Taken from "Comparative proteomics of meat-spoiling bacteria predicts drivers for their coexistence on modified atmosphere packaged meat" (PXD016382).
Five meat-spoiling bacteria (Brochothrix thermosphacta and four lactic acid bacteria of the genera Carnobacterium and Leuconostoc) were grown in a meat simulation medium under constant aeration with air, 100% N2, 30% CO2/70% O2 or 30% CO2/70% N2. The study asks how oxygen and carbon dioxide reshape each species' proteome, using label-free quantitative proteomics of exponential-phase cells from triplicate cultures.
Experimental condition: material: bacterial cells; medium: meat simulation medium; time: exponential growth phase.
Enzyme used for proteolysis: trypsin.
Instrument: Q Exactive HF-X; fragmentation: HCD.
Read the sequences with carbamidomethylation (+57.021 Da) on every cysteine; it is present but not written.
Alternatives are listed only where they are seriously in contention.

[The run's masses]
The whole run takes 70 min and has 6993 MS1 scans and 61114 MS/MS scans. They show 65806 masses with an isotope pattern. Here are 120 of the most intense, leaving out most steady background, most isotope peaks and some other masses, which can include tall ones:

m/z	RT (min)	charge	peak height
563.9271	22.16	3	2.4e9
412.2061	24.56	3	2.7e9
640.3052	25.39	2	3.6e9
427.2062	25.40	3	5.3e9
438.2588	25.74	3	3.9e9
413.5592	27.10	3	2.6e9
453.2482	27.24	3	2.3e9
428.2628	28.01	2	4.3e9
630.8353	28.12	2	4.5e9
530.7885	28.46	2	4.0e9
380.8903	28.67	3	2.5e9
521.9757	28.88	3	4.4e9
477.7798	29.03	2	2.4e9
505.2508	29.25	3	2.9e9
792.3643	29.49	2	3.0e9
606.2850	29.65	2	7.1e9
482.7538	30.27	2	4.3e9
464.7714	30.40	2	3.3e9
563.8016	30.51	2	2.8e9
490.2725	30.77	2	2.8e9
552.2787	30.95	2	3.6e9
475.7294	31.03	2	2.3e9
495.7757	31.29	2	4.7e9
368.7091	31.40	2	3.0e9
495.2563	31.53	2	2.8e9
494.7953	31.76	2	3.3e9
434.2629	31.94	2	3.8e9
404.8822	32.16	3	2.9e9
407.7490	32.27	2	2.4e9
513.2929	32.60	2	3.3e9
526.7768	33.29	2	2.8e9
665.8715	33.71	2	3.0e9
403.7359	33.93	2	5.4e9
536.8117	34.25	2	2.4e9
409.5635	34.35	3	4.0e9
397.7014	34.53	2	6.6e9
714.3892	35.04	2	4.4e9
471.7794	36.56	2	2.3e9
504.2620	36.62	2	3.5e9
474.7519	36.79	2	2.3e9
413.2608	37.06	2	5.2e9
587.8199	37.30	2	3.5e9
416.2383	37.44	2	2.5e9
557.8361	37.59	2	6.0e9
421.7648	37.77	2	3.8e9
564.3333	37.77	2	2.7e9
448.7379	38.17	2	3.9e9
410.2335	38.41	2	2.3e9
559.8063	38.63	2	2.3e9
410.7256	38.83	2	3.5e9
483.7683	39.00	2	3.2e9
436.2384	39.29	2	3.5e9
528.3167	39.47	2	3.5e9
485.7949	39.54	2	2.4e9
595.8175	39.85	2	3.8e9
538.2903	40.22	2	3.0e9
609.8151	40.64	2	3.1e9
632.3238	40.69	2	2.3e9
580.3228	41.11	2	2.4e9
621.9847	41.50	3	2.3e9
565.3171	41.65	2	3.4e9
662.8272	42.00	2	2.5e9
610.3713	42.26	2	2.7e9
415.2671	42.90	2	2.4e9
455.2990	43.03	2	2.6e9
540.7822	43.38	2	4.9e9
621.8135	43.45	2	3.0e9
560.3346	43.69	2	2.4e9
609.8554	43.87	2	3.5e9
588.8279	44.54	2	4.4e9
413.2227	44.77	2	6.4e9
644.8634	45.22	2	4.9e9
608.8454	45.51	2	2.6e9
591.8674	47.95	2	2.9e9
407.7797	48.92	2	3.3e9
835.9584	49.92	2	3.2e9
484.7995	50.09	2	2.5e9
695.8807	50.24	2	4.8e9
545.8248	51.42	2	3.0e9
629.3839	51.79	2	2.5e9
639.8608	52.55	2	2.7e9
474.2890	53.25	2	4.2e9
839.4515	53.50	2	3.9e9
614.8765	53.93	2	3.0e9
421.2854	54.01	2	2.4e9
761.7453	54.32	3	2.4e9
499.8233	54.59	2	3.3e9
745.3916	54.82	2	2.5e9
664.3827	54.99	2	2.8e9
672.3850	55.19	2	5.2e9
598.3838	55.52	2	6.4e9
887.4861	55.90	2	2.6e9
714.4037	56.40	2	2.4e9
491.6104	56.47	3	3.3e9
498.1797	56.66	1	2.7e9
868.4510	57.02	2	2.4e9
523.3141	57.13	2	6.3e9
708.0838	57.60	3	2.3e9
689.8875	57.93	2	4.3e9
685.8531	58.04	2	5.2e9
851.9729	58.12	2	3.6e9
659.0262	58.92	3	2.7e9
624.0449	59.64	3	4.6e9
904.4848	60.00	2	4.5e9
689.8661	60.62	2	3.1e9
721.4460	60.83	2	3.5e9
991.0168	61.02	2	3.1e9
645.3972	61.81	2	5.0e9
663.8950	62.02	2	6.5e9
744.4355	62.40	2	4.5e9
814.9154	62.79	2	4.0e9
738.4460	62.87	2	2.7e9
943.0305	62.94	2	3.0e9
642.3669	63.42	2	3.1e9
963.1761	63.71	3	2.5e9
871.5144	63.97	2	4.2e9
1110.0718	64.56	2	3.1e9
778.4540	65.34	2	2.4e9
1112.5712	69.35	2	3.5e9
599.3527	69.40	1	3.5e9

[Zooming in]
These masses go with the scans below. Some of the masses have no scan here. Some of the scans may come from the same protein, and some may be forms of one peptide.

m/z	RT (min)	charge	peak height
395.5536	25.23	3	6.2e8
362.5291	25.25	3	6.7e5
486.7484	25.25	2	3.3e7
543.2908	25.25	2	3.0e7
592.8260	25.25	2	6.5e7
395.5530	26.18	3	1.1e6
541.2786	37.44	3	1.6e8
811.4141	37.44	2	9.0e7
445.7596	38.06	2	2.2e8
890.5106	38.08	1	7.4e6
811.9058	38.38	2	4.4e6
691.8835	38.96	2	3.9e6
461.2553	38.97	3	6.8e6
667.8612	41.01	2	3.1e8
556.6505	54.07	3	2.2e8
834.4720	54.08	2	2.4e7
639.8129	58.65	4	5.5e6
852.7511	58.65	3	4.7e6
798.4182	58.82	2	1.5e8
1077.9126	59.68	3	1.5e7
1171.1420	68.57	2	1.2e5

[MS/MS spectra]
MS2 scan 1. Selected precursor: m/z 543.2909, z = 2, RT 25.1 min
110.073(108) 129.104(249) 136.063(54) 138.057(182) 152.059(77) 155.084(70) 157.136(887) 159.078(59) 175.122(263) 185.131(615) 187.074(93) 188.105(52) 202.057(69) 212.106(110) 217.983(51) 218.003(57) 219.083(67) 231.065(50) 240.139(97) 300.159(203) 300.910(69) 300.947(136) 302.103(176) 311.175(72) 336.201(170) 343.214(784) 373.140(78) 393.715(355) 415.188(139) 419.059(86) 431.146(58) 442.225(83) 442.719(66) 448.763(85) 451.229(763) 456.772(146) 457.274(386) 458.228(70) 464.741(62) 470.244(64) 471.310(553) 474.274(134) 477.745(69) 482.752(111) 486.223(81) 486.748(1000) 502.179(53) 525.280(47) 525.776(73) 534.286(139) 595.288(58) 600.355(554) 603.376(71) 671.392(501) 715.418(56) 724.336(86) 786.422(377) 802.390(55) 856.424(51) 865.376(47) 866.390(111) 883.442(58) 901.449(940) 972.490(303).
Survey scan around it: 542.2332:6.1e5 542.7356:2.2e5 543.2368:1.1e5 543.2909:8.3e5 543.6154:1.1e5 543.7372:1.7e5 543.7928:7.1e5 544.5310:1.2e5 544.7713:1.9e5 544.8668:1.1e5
Marked peaks: y1 (175.122), y3 (343.214), y4 (471.310), y5 (600.355), y6 (671.392), y6++ (336.201), y7 (786.422), y7++ (393.715), y8 (901.449), y8++ (451.229), y9 (972.490), y9++ (486.748), b2 (185.131), b3 (300.159), b4 (415.188), b5 (486.223), y8-H2O (883.442), y8-H2O++ (442.225), y8-NH3++ (442.719), y9-H2O++ (477.745), a2 (157.136), a5 (458.228), precursor-H2O++ (534.286), internal-AD-CO (159.078), internal-AD (187.074), internal-DD (231.065), internal-ADD (302.103), internal-ADDA (373.140), internal-DDAE (431.146)
Suggested sequence: LADDAEKPAR
Confidence in the match: secure
From: Arginine--tRNA ligase (argS, A0AAW8RDA5)

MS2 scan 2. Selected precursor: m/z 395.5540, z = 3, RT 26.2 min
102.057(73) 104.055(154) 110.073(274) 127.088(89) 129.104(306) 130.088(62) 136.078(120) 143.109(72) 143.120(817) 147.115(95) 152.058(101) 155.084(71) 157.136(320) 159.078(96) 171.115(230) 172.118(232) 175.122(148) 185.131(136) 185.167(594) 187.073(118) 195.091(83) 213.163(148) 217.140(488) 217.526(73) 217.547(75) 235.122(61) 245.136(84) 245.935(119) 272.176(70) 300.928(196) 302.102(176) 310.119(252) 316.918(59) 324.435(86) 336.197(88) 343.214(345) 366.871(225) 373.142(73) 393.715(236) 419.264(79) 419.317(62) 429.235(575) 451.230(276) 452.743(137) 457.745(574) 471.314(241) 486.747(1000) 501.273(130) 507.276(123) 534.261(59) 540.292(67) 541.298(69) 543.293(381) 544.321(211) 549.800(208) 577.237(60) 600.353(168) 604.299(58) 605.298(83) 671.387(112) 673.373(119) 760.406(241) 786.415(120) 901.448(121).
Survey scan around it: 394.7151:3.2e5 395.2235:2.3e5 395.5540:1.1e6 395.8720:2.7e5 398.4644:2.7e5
Relative to scan 1, the neutral mass is about 99.07 Da heavier. Recurring here: scan 1's y5, y6, y6++, y7, y7++, y8, y8++ and y9++.
Marked peaks: y1 (175.122), y3 (343.214), y4 (471.314), y5 (600.353), y6 (671.387), y6++ (336.197), y7 (786.415), y7++ (393.715), y8 (901.448), y8++ (451.230), y9++ (486.747), y10++ (543.293), b2 (213.163), a2 (185.167), internal-ADD (302.102), internal-ADDA (373.142), E immonium (102.057)
Suggested sequence: VLADDAEKPAR
Confidence in the match: secure
From: Arginine--tRNA ligase (argS, A0AAW8RDA5)

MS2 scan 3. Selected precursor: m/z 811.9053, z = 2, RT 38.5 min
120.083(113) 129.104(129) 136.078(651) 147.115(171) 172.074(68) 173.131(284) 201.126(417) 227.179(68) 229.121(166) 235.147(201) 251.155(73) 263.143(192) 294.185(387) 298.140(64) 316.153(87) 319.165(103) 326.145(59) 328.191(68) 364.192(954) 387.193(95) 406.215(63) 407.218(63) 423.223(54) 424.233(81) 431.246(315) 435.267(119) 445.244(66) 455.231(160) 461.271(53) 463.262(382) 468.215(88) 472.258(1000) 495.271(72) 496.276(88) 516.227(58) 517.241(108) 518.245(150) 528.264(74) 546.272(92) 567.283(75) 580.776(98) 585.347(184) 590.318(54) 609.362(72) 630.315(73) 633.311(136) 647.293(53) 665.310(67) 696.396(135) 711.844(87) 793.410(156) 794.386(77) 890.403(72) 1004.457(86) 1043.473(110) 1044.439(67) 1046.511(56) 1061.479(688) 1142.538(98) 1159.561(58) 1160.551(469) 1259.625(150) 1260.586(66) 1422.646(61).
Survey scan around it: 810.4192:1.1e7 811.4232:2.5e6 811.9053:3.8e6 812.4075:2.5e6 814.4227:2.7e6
Marked peaks: y1 (147.115), y2 (294.185), y3 (431.246), y4 (546.272), y5 (633.311), y7 (890.403), y8 (1004.457), y9 (1061.479), y10 (1160.551), y10++ (580.776), y11 (1259.625), y11++ (630.315), y12++ (711.844), b2 (201.126), b3 (364.192), b4 (463.262), b12++ (665.310), y1-H2O (129.104), y4-H2O (528.264), y9-H2O (1043.473), y9-NH3 (1044.439), y10-H2O (1142.538), b4-H2O (445.244), a2 (173.131), a4 (435.267), internal-GN (172.074), internal-YV-CO (235.147), internal-YV (263.143), F immonium (120.083), Y immonium (136.078)
Suggested sequence: SLYVVGNEQSN(deam)HFK
Confidence in the match: secure
From: Arginine--tRNA ligase (argS, A0AAW8RDA5)

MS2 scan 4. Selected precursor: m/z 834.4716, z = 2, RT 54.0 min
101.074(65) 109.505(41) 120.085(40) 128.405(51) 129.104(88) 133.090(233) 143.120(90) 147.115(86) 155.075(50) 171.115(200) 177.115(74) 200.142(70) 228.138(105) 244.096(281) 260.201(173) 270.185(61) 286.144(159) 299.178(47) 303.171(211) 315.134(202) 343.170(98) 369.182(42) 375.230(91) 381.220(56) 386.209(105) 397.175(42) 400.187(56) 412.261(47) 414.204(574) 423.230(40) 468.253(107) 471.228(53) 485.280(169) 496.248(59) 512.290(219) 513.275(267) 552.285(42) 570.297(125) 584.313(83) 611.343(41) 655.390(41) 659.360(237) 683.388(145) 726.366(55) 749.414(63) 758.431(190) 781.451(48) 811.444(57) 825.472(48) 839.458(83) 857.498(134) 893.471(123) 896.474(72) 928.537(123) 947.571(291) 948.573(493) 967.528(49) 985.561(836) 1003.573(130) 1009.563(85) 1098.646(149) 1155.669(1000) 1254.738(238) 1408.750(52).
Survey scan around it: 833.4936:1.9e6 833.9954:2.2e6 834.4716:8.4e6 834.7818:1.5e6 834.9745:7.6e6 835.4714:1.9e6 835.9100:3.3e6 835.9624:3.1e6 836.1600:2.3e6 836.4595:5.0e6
Marked peaks: y1 (147.115), y2 (260.201), y3 (375.230), y4 (512.290), y5 (659.360), y6 (758.431), y7 (857.498), y8 (928.537), y9 (985.561), y10 (1098.646), y11 (1155.669), y12 (1254.738), y14++ (749.414), b2 (171.115), b3 (286.144), b4 (414.204), b5 (513.275), b6 (570.297), b9 (811.444), b14 (1408.750), y1-H2O (129.104), y13-NH3++ (683.388), b4-NH3 (397.175), b5-NH3 (496.248), b6-H2O (552.285), a2 (143.120), a4 (386.209), a5 (485.280), precursor-H2O++ (825.472), internal-QV-CO (200.142), internal-QV (228.138), internal-DQ (244.096), internal-VGI (270.185), internal-GIGA (299.178), internal-ADQ (315.134), internal-DQVG (400.187), F immonium (120.085)
Suggested sequence: VADQVGIGAVVFHDLK
Confidence in the match: secure
From: Arginine--tRNA ligase (argS, A0AAW8RDA5)

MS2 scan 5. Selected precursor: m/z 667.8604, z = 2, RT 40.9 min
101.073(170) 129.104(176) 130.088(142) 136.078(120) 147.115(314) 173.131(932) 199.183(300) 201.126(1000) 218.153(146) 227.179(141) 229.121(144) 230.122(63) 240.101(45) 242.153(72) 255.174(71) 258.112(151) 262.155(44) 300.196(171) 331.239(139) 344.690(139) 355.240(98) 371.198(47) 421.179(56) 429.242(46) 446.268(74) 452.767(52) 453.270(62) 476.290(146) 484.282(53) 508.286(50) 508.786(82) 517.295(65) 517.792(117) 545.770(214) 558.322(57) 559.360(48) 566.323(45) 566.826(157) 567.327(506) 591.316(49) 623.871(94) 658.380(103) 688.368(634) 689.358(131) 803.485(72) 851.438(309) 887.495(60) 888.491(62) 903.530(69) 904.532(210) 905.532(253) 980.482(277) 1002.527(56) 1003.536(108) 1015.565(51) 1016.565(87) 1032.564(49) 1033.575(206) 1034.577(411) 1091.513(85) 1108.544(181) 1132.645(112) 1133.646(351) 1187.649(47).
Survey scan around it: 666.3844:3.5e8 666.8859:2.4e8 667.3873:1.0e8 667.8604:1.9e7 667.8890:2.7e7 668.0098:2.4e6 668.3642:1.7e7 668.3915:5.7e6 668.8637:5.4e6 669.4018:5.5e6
Marked peaks: y2 (262.155), y4 (476.290), y5 (591.316), y6 (688.368), y6++ (344.690), y7 (851.438), y8 (980.482), y9 (1108.544), b2 (227.179), b3 (355.240), b4 (484.282), y9-NH3 (1091.513), y9-H2O++ (545.770), a2 (199.183), internal-LQE (371.198), internal-QEY (421.179), Q immonium (101.073), Y immonium (136.078)
Suggested sequence: LLQEYPDTISR
Confidence in the match: secure
From: Arginine--tRNA ligase (argS, A0AAW8RDA5)
Apparently also in the isolation window: SLVETDKIDLAK [z=2] - y1 (147.115), b2 (201.126), y2 (218.153), b3 (300.196), y3 (331.239), b4 (429.242), y4 (446.268), y8 (903.530)

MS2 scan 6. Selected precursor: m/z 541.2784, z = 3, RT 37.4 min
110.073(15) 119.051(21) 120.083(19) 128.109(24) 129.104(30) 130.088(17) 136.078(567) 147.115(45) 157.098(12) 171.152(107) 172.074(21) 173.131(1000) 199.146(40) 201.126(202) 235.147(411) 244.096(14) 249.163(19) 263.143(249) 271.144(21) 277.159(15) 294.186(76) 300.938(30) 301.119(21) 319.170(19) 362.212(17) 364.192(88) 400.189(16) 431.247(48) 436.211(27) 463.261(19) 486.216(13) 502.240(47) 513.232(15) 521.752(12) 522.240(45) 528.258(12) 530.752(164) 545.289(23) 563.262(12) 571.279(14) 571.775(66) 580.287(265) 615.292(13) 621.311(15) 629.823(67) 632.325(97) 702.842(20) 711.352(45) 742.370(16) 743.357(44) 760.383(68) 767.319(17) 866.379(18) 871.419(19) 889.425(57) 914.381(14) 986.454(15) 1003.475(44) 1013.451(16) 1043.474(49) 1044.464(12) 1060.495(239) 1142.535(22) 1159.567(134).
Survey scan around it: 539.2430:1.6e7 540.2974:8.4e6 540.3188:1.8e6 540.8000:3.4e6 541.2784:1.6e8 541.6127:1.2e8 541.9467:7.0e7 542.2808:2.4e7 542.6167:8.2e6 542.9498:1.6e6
Against scan 3, this peptide measures about 0.98 Da lighter. Recurring here: that scan's b2, b3, b4, y1, y2 and y3. Shifted by that mass: scan 3's y4 to 545.289, y5 to 632.325, y7 to 889.425, y8 to 1003.475, y9 to 1060.495.
Marked peaks: y1 (147.115), y2 (294.186), y3 (431.247), y4 (545.289), y5 (632.325), y6 (760.383), y7 (889.425), y8 (1003.475), y8++ (502.240), y9 (1060.495), y9++ (530.752), y10 (1159.567), y10++ (580.287), y11++ (629.823), y12++ (711.352), b2 (201.126), b3 (364.192), b4 (463.261), y1-H2O (129.104), y1-NH3 (130.088), y2-NH3 (277.159), y5-NH3 (615.292), y6-H2O (742.370), y6-NH3 (743.357), y7-H2O (871.419), y7-H2O++ (436.211), y8-NH3 (986.454), y9-NH3 (1043.474), y9-H2O++ (521.752), y9-NH3++ (522.240), y10-NH3 (1142.535), y10-H2O++ (571.279), y10-NH3++ (571.775), y11-NH3++ (621.311), y12-NH3++ (702.842), a2 (173.131), internal-VG (157.098), internal-VV-CO (171.152), internal-GN (172.074), internal-VV (199.146), internal-YV-CO (235.147), internal-NE (244.096), internal-YV (263.143), internal-VGN (271.144), internal-GNE (301.119), internal-YVV (362.212), internal-VGNE (400.189), internal-SNHF (486.216), H immonium (110.073), F immonium (120.083), Y immonium (136.078)
Suggested sequence: SLYVVGNEQSNHFK
Confidence in the match: secure
From: Arginine--tRNA ligase (argS, A0AAW8RDA5)

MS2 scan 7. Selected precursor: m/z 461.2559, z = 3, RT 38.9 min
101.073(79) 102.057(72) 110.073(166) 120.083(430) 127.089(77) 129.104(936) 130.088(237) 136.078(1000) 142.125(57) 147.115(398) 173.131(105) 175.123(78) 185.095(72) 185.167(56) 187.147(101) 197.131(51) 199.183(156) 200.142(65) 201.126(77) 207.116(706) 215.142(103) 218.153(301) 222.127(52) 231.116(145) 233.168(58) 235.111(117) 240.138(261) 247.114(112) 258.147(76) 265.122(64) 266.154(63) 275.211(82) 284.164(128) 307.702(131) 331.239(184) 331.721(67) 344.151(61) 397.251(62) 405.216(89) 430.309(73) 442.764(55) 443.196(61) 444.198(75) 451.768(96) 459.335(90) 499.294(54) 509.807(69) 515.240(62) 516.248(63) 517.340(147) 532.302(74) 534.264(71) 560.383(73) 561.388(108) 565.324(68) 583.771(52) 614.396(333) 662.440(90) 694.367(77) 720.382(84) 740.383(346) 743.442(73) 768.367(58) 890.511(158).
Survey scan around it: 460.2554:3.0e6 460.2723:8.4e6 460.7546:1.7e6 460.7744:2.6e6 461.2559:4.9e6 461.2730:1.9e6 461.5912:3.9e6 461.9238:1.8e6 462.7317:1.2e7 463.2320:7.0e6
Marked peaks: y1 (147.115), y2 (218.153), y3 (331.239), y4 (430.309), y5 (517.340), y6 (614.396), y6++ (307.702), y7 (743.442), y8 (890.511), y9++ (509.807), b2 (235.111), b6 (768.367), y1-H2O (129.104), y1-NH3 (130.088), y2-H2O (200.142), y2-NH3 (201.126), y10-H2O++ (565.324), a2 (207.116), internal-PS (185.095), internal-EK-H2O (240.138), internal-EK (258.147), internal-PSV-H2O (266.154), internal-PSV (284.164), internal-PSVI (397.251), internal-EKFE (534.264), E immonium (102.057), F immonium (120.083), Y immonium (136.078)
Suggested sequence: AYEKFEPSVIAK
Confidence in the match: secure
From: Arginine--tRNA ligase (argS, A0AAW8RDA5)

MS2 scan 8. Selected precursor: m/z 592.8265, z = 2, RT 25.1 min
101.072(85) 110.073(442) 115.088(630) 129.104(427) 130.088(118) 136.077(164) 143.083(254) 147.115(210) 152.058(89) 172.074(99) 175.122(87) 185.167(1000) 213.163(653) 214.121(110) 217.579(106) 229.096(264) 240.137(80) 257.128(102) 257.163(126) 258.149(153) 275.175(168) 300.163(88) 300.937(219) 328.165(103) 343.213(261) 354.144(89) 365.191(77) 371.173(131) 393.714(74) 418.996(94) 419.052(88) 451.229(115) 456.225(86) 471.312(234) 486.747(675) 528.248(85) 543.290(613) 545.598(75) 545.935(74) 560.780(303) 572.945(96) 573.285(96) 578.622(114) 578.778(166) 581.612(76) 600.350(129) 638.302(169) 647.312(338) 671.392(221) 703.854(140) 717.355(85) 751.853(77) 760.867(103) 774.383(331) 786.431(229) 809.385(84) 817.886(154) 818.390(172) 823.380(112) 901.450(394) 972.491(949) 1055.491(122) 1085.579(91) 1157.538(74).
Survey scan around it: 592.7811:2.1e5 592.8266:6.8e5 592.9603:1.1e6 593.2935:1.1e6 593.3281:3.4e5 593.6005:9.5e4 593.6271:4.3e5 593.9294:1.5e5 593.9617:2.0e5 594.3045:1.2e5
Same neutral mass as scan 2, at another charge. Recurring here: that scan's y4, y5, y6, y7++, y8, y8++, y9++ and y10++.
Marked peaks: y1 (175.122), y3 (343.213), y4 (471.312), y5 (600.350), y6 (671.392), y7++ (393.714), y8 (901.450), y8++ (451.229), y9 (972.491), y9++ (486.747), y10 (1085.579), y10++ (543.290), b2 (213.163), a2 (185.167), internal-EK-H2O (240.137), internal-EK (258.149)
Suggested sequence: VLADDAEKPAR
Confidence in the match: secure
From: Arginine--tRNA ligase (argS, A0AAW8RDA5)

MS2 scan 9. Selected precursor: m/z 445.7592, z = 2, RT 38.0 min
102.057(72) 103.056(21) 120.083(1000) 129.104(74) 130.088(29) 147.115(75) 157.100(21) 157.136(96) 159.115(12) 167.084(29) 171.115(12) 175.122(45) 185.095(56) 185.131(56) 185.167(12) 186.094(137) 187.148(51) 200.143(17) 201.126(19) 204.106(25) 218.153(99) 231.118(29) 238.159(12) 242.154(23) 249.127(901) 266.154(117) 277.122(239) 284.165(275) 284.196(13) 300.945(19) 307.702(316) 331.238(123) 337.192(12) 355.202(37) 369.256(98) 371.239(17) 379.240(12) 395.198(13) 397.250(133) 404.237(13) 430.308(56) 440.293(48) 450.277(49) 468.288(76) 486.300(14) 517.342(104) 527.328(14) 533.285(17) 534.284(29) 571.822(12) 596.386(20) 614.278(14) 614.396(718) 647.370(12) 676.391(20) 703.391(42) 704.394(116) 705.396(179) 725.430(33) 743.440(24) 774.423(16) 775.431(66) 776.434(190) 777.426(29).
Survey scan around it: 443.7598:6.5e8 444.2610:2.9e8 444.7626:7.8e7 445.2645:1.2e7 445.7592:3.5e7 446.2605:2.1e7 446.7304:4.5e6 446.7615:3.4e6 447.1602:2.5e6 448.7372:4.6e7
Compared with scan 7, the neutral mass is about 491.24 Da lighter. The peaks in common include that scan's y1, y2, y3, y4, y5, y6, y6++ and y7. Moved by the same mass: scan 7's b6 to 277.122 (b2 here).
Marked peaks: y1 (147.115), y2 (218.153), y3 (331.238), y4 (430.308), y5 (517.342), y6 (614.396), y6++ (307.702), y7 (743.440), b2 (277.122), y1-H2O (129.104), y1-NH3 (130.088), y2-H2O (200.143), y2-NH3 (201.126), y6-H2O (596.386), y7-H2O (725.430), a2 (249.127), internal-PS-CO (157.100), internal-IA-CO (157.136), internal-PS-H2O (167.084), internal-PS (185.095), internal-IA (185.131), internal-PSV-H2O (266.154), internal-PSV (284.165), internal-PSVI (397.250), internal-PSVIA (468.288), E immonium (102.057), F immonium (120.083)
Suggested sequence: FEPSVIAK
Confidence in the match: secure
From: Arginine--tRNA ligase (argS, A0AAW8RDA5)

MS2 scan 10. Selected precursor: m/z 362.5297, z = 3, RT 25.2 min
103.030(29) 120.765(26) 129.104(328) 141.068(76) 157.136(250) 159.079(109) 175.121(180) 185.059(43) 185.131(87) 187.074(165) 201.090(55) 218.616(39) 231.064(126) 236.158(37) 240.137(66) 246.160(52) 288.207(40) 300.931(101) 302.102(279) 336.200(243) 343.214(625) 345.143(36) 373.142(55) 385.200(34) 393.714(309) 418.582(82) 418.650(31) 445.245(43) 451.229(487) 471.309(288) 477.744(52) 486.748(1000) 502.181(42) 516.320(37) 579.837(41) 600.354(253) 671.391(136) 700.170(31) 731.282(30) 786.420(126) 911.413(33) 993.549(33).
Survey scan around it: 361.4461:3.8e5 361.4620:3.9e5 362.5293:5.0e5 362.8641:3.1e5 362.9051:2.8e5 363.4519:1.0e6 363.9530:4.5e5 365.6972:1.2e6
The same neutral mass as scan 1, in a different charge state and at about the same time. Shared peaks include that scan's y4, y5, y6, y6++, y7, y7++, y8++ and y9++.
Marked peaks: y1 (175.121), y2 (246.160), y3 (343.214), y4 (471.309), y4++ (236.158), y5 (600.354), y6 (671.391), y6++ (336.200), y7 (786.420), y7++ (393.714), y8++ (451.229), y9++ (486.748), b2 (185.131), y7-NH3++ (385.200), y9-H2O++ (477.744), a2 (157.136), internal-AD-CO (159.079), internal-AD (187.074), internal-AE (201.090), internal-DD (231.064), internal-ADD (302.102), internal-ADDA (373.142)
Suggested sequence: LADDAEKPAR
Confidence in the match: secure
From: Arginine--tRNA ligase (argS, A0AAW8RDA5)

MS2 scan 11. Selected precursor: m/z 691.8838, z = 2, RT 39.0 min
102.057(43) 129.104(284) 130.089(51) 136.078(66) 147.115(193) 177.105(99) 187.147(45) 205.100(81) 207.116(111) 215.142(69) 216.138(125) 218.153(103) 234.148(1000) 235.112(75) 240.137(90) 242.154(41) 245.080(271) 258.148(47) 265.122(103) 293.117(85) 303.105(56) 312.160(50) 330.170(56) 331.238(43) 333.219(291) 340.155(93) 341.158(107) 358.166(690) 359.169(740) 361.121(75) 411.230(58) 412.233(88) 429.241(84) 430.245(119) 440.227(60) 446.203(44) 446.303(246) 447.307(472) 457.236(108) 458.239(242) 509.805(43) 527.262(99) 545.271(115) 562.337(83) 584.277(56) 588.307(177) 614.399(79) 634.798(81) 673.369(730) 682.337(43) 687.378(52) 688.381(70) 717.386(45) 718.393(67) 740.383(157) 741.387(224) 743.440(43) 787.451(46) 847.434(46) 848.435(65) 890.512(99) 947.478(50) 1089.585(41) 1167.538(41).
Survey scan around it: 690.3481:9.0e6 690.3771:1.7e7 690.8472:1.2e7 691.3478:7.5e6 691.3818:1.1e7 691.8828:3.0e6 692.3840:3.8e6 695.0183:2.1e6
Marked peaks: y1 (147.115), y2 (218.153), y3 (331.238), y6 (614.399), y7 (743.440), y8 (890.512), y9++ (509.805), b2 (235.112), y1-H2O (129.104), y1-NH3 (130.089), a2 (207.116), E immonium (102.057), Y immonium (136.078)
Suggested sequence: AYEKFEPSVIAK selected as M+1
Confidence in the match: probable
From: Arginine--tRNA ligase (argS, A0AAW8RDA5)

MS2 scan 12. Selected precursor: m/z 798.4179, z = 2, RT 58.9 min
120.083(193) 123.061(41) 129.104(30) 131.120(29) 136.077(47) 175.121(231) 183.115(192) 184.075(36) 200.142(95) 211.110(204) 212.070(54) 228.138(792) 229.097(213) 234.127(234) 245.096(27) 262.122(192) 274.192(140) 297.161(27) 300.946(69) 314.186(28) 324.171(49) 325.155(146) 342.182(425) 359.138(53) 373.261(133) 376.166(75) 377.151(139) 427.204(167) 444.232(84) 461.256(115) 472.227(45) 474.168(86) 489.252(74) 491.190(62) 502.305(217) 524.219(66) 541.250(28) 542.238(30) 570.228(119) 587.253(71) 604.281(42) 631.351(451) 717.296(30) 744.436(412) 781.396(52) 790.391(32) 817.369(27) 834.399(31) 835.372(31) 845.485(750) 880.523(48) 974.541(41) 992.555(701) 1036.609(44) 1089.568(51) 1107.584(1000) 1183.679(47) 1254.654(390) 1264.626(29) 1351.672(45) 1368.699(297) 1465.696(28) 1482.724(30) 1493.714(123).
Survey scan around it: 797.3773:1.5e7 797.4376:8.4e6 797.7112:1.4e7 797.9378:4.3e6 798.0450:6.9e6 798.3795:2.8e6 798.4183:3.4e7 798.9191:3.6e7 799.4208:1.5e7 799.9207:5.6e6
Marked peaks: y1 (175.121), y2 (274.192), y3 (373.261), y4 (502.305), y5 (631.351), y6 (744.436), y7 (845.485), y8 (992.555), y9 (1107.584), y10 (1254.654), y11 (1368.699), b2 (228.138), b3 (342.182), b4 (489.252), b5 (604.281), y8-H2O (974.541), y9-H2O (1089.568), y11-NH3 (1351.672), b2-NH3 (211.110), b3-H2O (324.171), b3-NH3 (325.155), b4-NH3 (472.227), b5-NH3 (587.253), b7-NH3 (835.372), a2 (200.142), a3 (314.186), a4 (461.256), internal-NN (229.097), internal-NF-CO (234.127), internal-NF (262.122), internal-NNF (376.166), internal-NFD (377.151), internal-NFDF (524.219), F immonium (120.083)
Suggested sequence: LNNFDFTIEEVVR
Confidence in the match: secure
From: Arginine--tRNA ligase (argS, A0AAW8RDA5)

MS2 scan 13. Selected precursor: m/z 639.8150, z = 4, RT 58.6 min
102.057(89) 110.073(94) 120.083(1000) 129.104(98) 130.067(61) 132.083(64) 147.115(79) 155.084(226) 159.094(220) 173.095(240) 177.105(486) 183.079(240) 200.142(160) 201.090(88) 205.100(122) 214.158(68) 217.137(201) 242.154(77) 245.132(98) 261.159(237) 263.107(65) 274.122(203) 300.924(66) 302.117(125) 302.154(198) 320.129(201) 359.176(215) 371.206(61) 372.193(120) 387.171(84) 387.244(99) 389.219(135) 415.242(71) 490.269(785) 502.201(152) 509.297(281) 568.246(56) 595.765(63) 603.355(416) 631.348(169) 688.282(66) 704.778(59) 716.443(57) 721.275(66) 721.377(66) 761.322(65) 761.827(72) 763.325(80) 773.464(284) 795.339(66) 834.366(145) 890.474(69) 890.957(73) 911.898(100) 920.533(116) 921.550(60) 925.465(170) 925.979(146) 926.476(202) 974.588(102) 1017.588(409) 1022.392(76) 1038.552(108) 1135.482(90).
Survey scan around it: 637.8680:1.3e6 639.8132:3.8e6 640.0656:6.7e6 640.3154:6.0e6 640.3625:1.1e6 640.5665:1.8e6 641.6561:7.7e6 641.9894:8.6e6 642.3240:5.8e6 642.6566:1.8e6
Marked peaks: y1 (147.115), y3 (261.159), y4 (389.219), y5 (490.269), y6 (603.355), y7 (716.443), y8 (773.464), y9 (920.533), y10 (1017.588), y10++ (509.297), y17++ (925.979), b2 (201.090), y1-H2O (129.104), y4-NH3 (372.193), b2-H2O (183.079), b4-H2O (387.171), b5-H2O (502.201), b6-H2O (688.282), b12-H2O++ (704.778), b13-H2O++ (761.322), b16-H2O++ (911.898), a1 (102.057), a2 (173.095), internal-GF-CO (177.105), internal-GF (205.100), internal-PF-CO (217.137), internal-PF (245.132), internal-FD (263.107), internal-DW-CO (274.122), internal-DW (302.117), internal-PFG (302.154), internal-GFD (320.129), internal-IPFG (415.242), H immonium (110.073), F immonium (120.083), W immonium (159.094), b13-H2O++ M+1 (761.827), y17++ M+1 (926.476)
Suggested sequence: EAGFDWAEDMHHIPFGLITQGGK
Confidence in the match: secure
From: Arginine--tRNA ligase (argS, A0AAW8RDA5)

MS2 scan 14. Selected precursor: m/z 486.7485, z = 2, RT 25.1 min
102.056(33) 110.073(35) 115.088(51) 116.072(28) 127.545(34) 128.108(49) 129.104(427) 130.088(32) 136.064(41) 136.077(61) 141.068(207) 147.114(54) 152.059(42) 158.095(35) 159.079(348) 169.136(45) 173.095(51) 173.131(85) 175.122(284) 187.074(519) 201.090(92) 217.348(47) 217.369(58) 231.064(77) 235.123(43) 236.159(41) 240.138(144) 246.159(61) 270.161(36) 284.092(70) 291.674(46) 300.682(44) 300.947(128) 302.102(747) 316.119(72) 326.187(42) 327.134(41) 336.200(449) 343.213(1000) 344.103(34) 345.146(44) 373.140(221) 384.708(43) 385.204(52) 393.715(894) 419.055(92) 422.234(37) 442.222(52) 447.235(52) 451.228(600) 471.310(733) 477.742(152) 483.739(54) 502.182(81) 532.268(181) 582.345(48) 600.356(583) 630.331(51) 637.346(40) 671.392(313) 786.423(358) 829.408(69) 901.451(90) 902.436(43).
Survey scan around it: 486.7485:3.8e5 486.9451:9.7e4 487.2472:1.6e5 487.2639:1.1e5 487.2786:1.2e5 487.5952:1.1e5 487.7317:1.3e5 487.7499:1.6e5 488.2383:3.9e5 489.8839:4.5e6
Relative to scan 1, the neutral mass is about 113.08 Da lighter. The two peak together, so the shorter may have broken off the longer in the ion source. Shared peaks include that scan's y4, y5, y6, y6++, y7, y7++, y8 and y8++. Shifted by that mass: scan 1's b3 to 187.074 (b2 here), b4 to 302.102 (b3 here), b5 to 373.140 (b4 here).
Marked peaks: y1 (175.122), y2 (246.159), y3 (343.213), y4 (471.310), y4++ (236.159), y5 (600.356), y5++ (300.682), y6 (671.392), y6++ (336.200), y7 (786.423), y7++ (393.715), y8 (901.451), y8++ (451.228), b2 (187.074), b3 (302.102), b4 (373.140), b5 (502.182), y1-NH3 (158.095), y3-NH3 (326.187), y5-H2O (582.345), y5-H2O++ (291.674), y7-H2O++ (384.708), y7-NH3++ (385.204), y8-H2O++ (442.222), b3-H2O (284.092), a2 (159.079), a4 (345.146), precursor-H2O++ (477.742), internal-AE-CO (173.095), internal-AE (201.090), internal-DD (231.064), internal-DAE (316.119), E immonium (102.056)
Suggested sequence: ADDAEKPAR
Confidence in the match: secure
From: Arginine--tRNA ligase (argS, A0AAW8RDA5)

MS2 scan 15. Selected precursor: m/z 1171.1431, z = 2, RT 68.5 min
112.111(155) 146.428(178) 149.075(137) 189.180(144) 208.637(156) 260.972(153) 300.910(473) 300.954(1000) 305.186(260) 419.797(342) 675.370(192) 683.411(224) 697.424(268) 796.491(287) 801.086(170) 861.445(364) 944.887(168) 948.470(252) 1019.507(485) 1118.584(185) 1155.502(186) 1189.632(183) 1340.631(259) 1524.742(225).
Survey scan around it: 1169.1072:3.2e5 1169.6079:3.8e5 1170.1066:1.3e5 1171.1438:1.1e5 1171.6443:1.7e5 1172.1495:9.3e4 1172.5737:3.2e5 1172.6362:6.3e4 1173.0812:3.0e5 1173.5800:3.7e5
Marked peaks: y3 (305.186), y6 (675.370), y8 (861.445), y9 (948.470), y10 (1019.507), y11 (1118.584), y12 (1189.632), b6 (697.424), b7 (796.491)
Suggested sequence: IVLLEEVLNEAVASAN(deam)EQISAK
Confidence in the match: probable
From: Arginine--tRNA ligase (argS, A0AAW8RDA5)

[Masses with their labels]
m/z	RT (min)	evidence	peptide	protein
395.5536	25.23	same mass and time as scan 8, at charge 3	VLADDAEKPAR	argS
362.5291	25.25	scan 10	LADDAEKPAR	argS
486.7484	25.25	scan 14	ADDAEKPAR	argS
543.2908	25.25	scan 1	LADDAEKPAR	argS
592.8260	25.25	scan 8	VLADDAEKPAR	argS
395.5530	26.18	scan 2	VLADDAEKPAR	argS
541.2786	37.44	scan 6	SLYVVGNEQSNHFK	argS
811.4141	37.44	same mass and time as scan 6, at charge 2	SLYVVGNEQSNHFK	argS
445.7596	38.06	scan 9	FEPSVIAK	argS
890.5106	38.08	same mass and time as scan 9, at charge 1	FEPSVIAK	argS
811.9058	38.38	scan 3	SLYVVGNEQSN(deam)HFK	argS
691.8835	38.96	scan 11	AYEKFEPSVIAK selected as M+1	argS
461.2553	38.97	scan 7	AYEKFEPSVIAK	argS
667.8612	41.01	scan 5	LLQEYPDTISR	argS
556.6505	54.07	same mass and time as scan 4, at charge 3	VADQVGIGAVVFHDLK	argS
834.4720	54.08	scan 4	VADQVGIGAVVFHDLK	argS
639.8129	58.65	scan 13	EAGFDWAEDMHHIPFGLITQGGK	argS
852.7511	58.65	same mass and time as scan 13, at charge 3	EAGFDWAEDMHHIPFGLITQGGK	argS
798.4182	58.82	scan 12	LNNFDFTIEEVVR	argS
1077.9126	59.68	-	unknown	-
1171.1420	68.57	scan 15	IVLLEEVLNEAVASAN(deam)EQISAK	argS

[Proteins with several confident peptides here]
- Scans 1, 2, 3, 4, 5, 6, 7, 8, 9, 10, 11, 12, 13, 14 and 15: 11 peptides of Arginine--tRNA ligase (argS, A0AAW8RDA5). These scans cover residues 327-340, 348-370, 379-400, 410-425, 429-441, 487-509 and 527-537 of its 563 residues.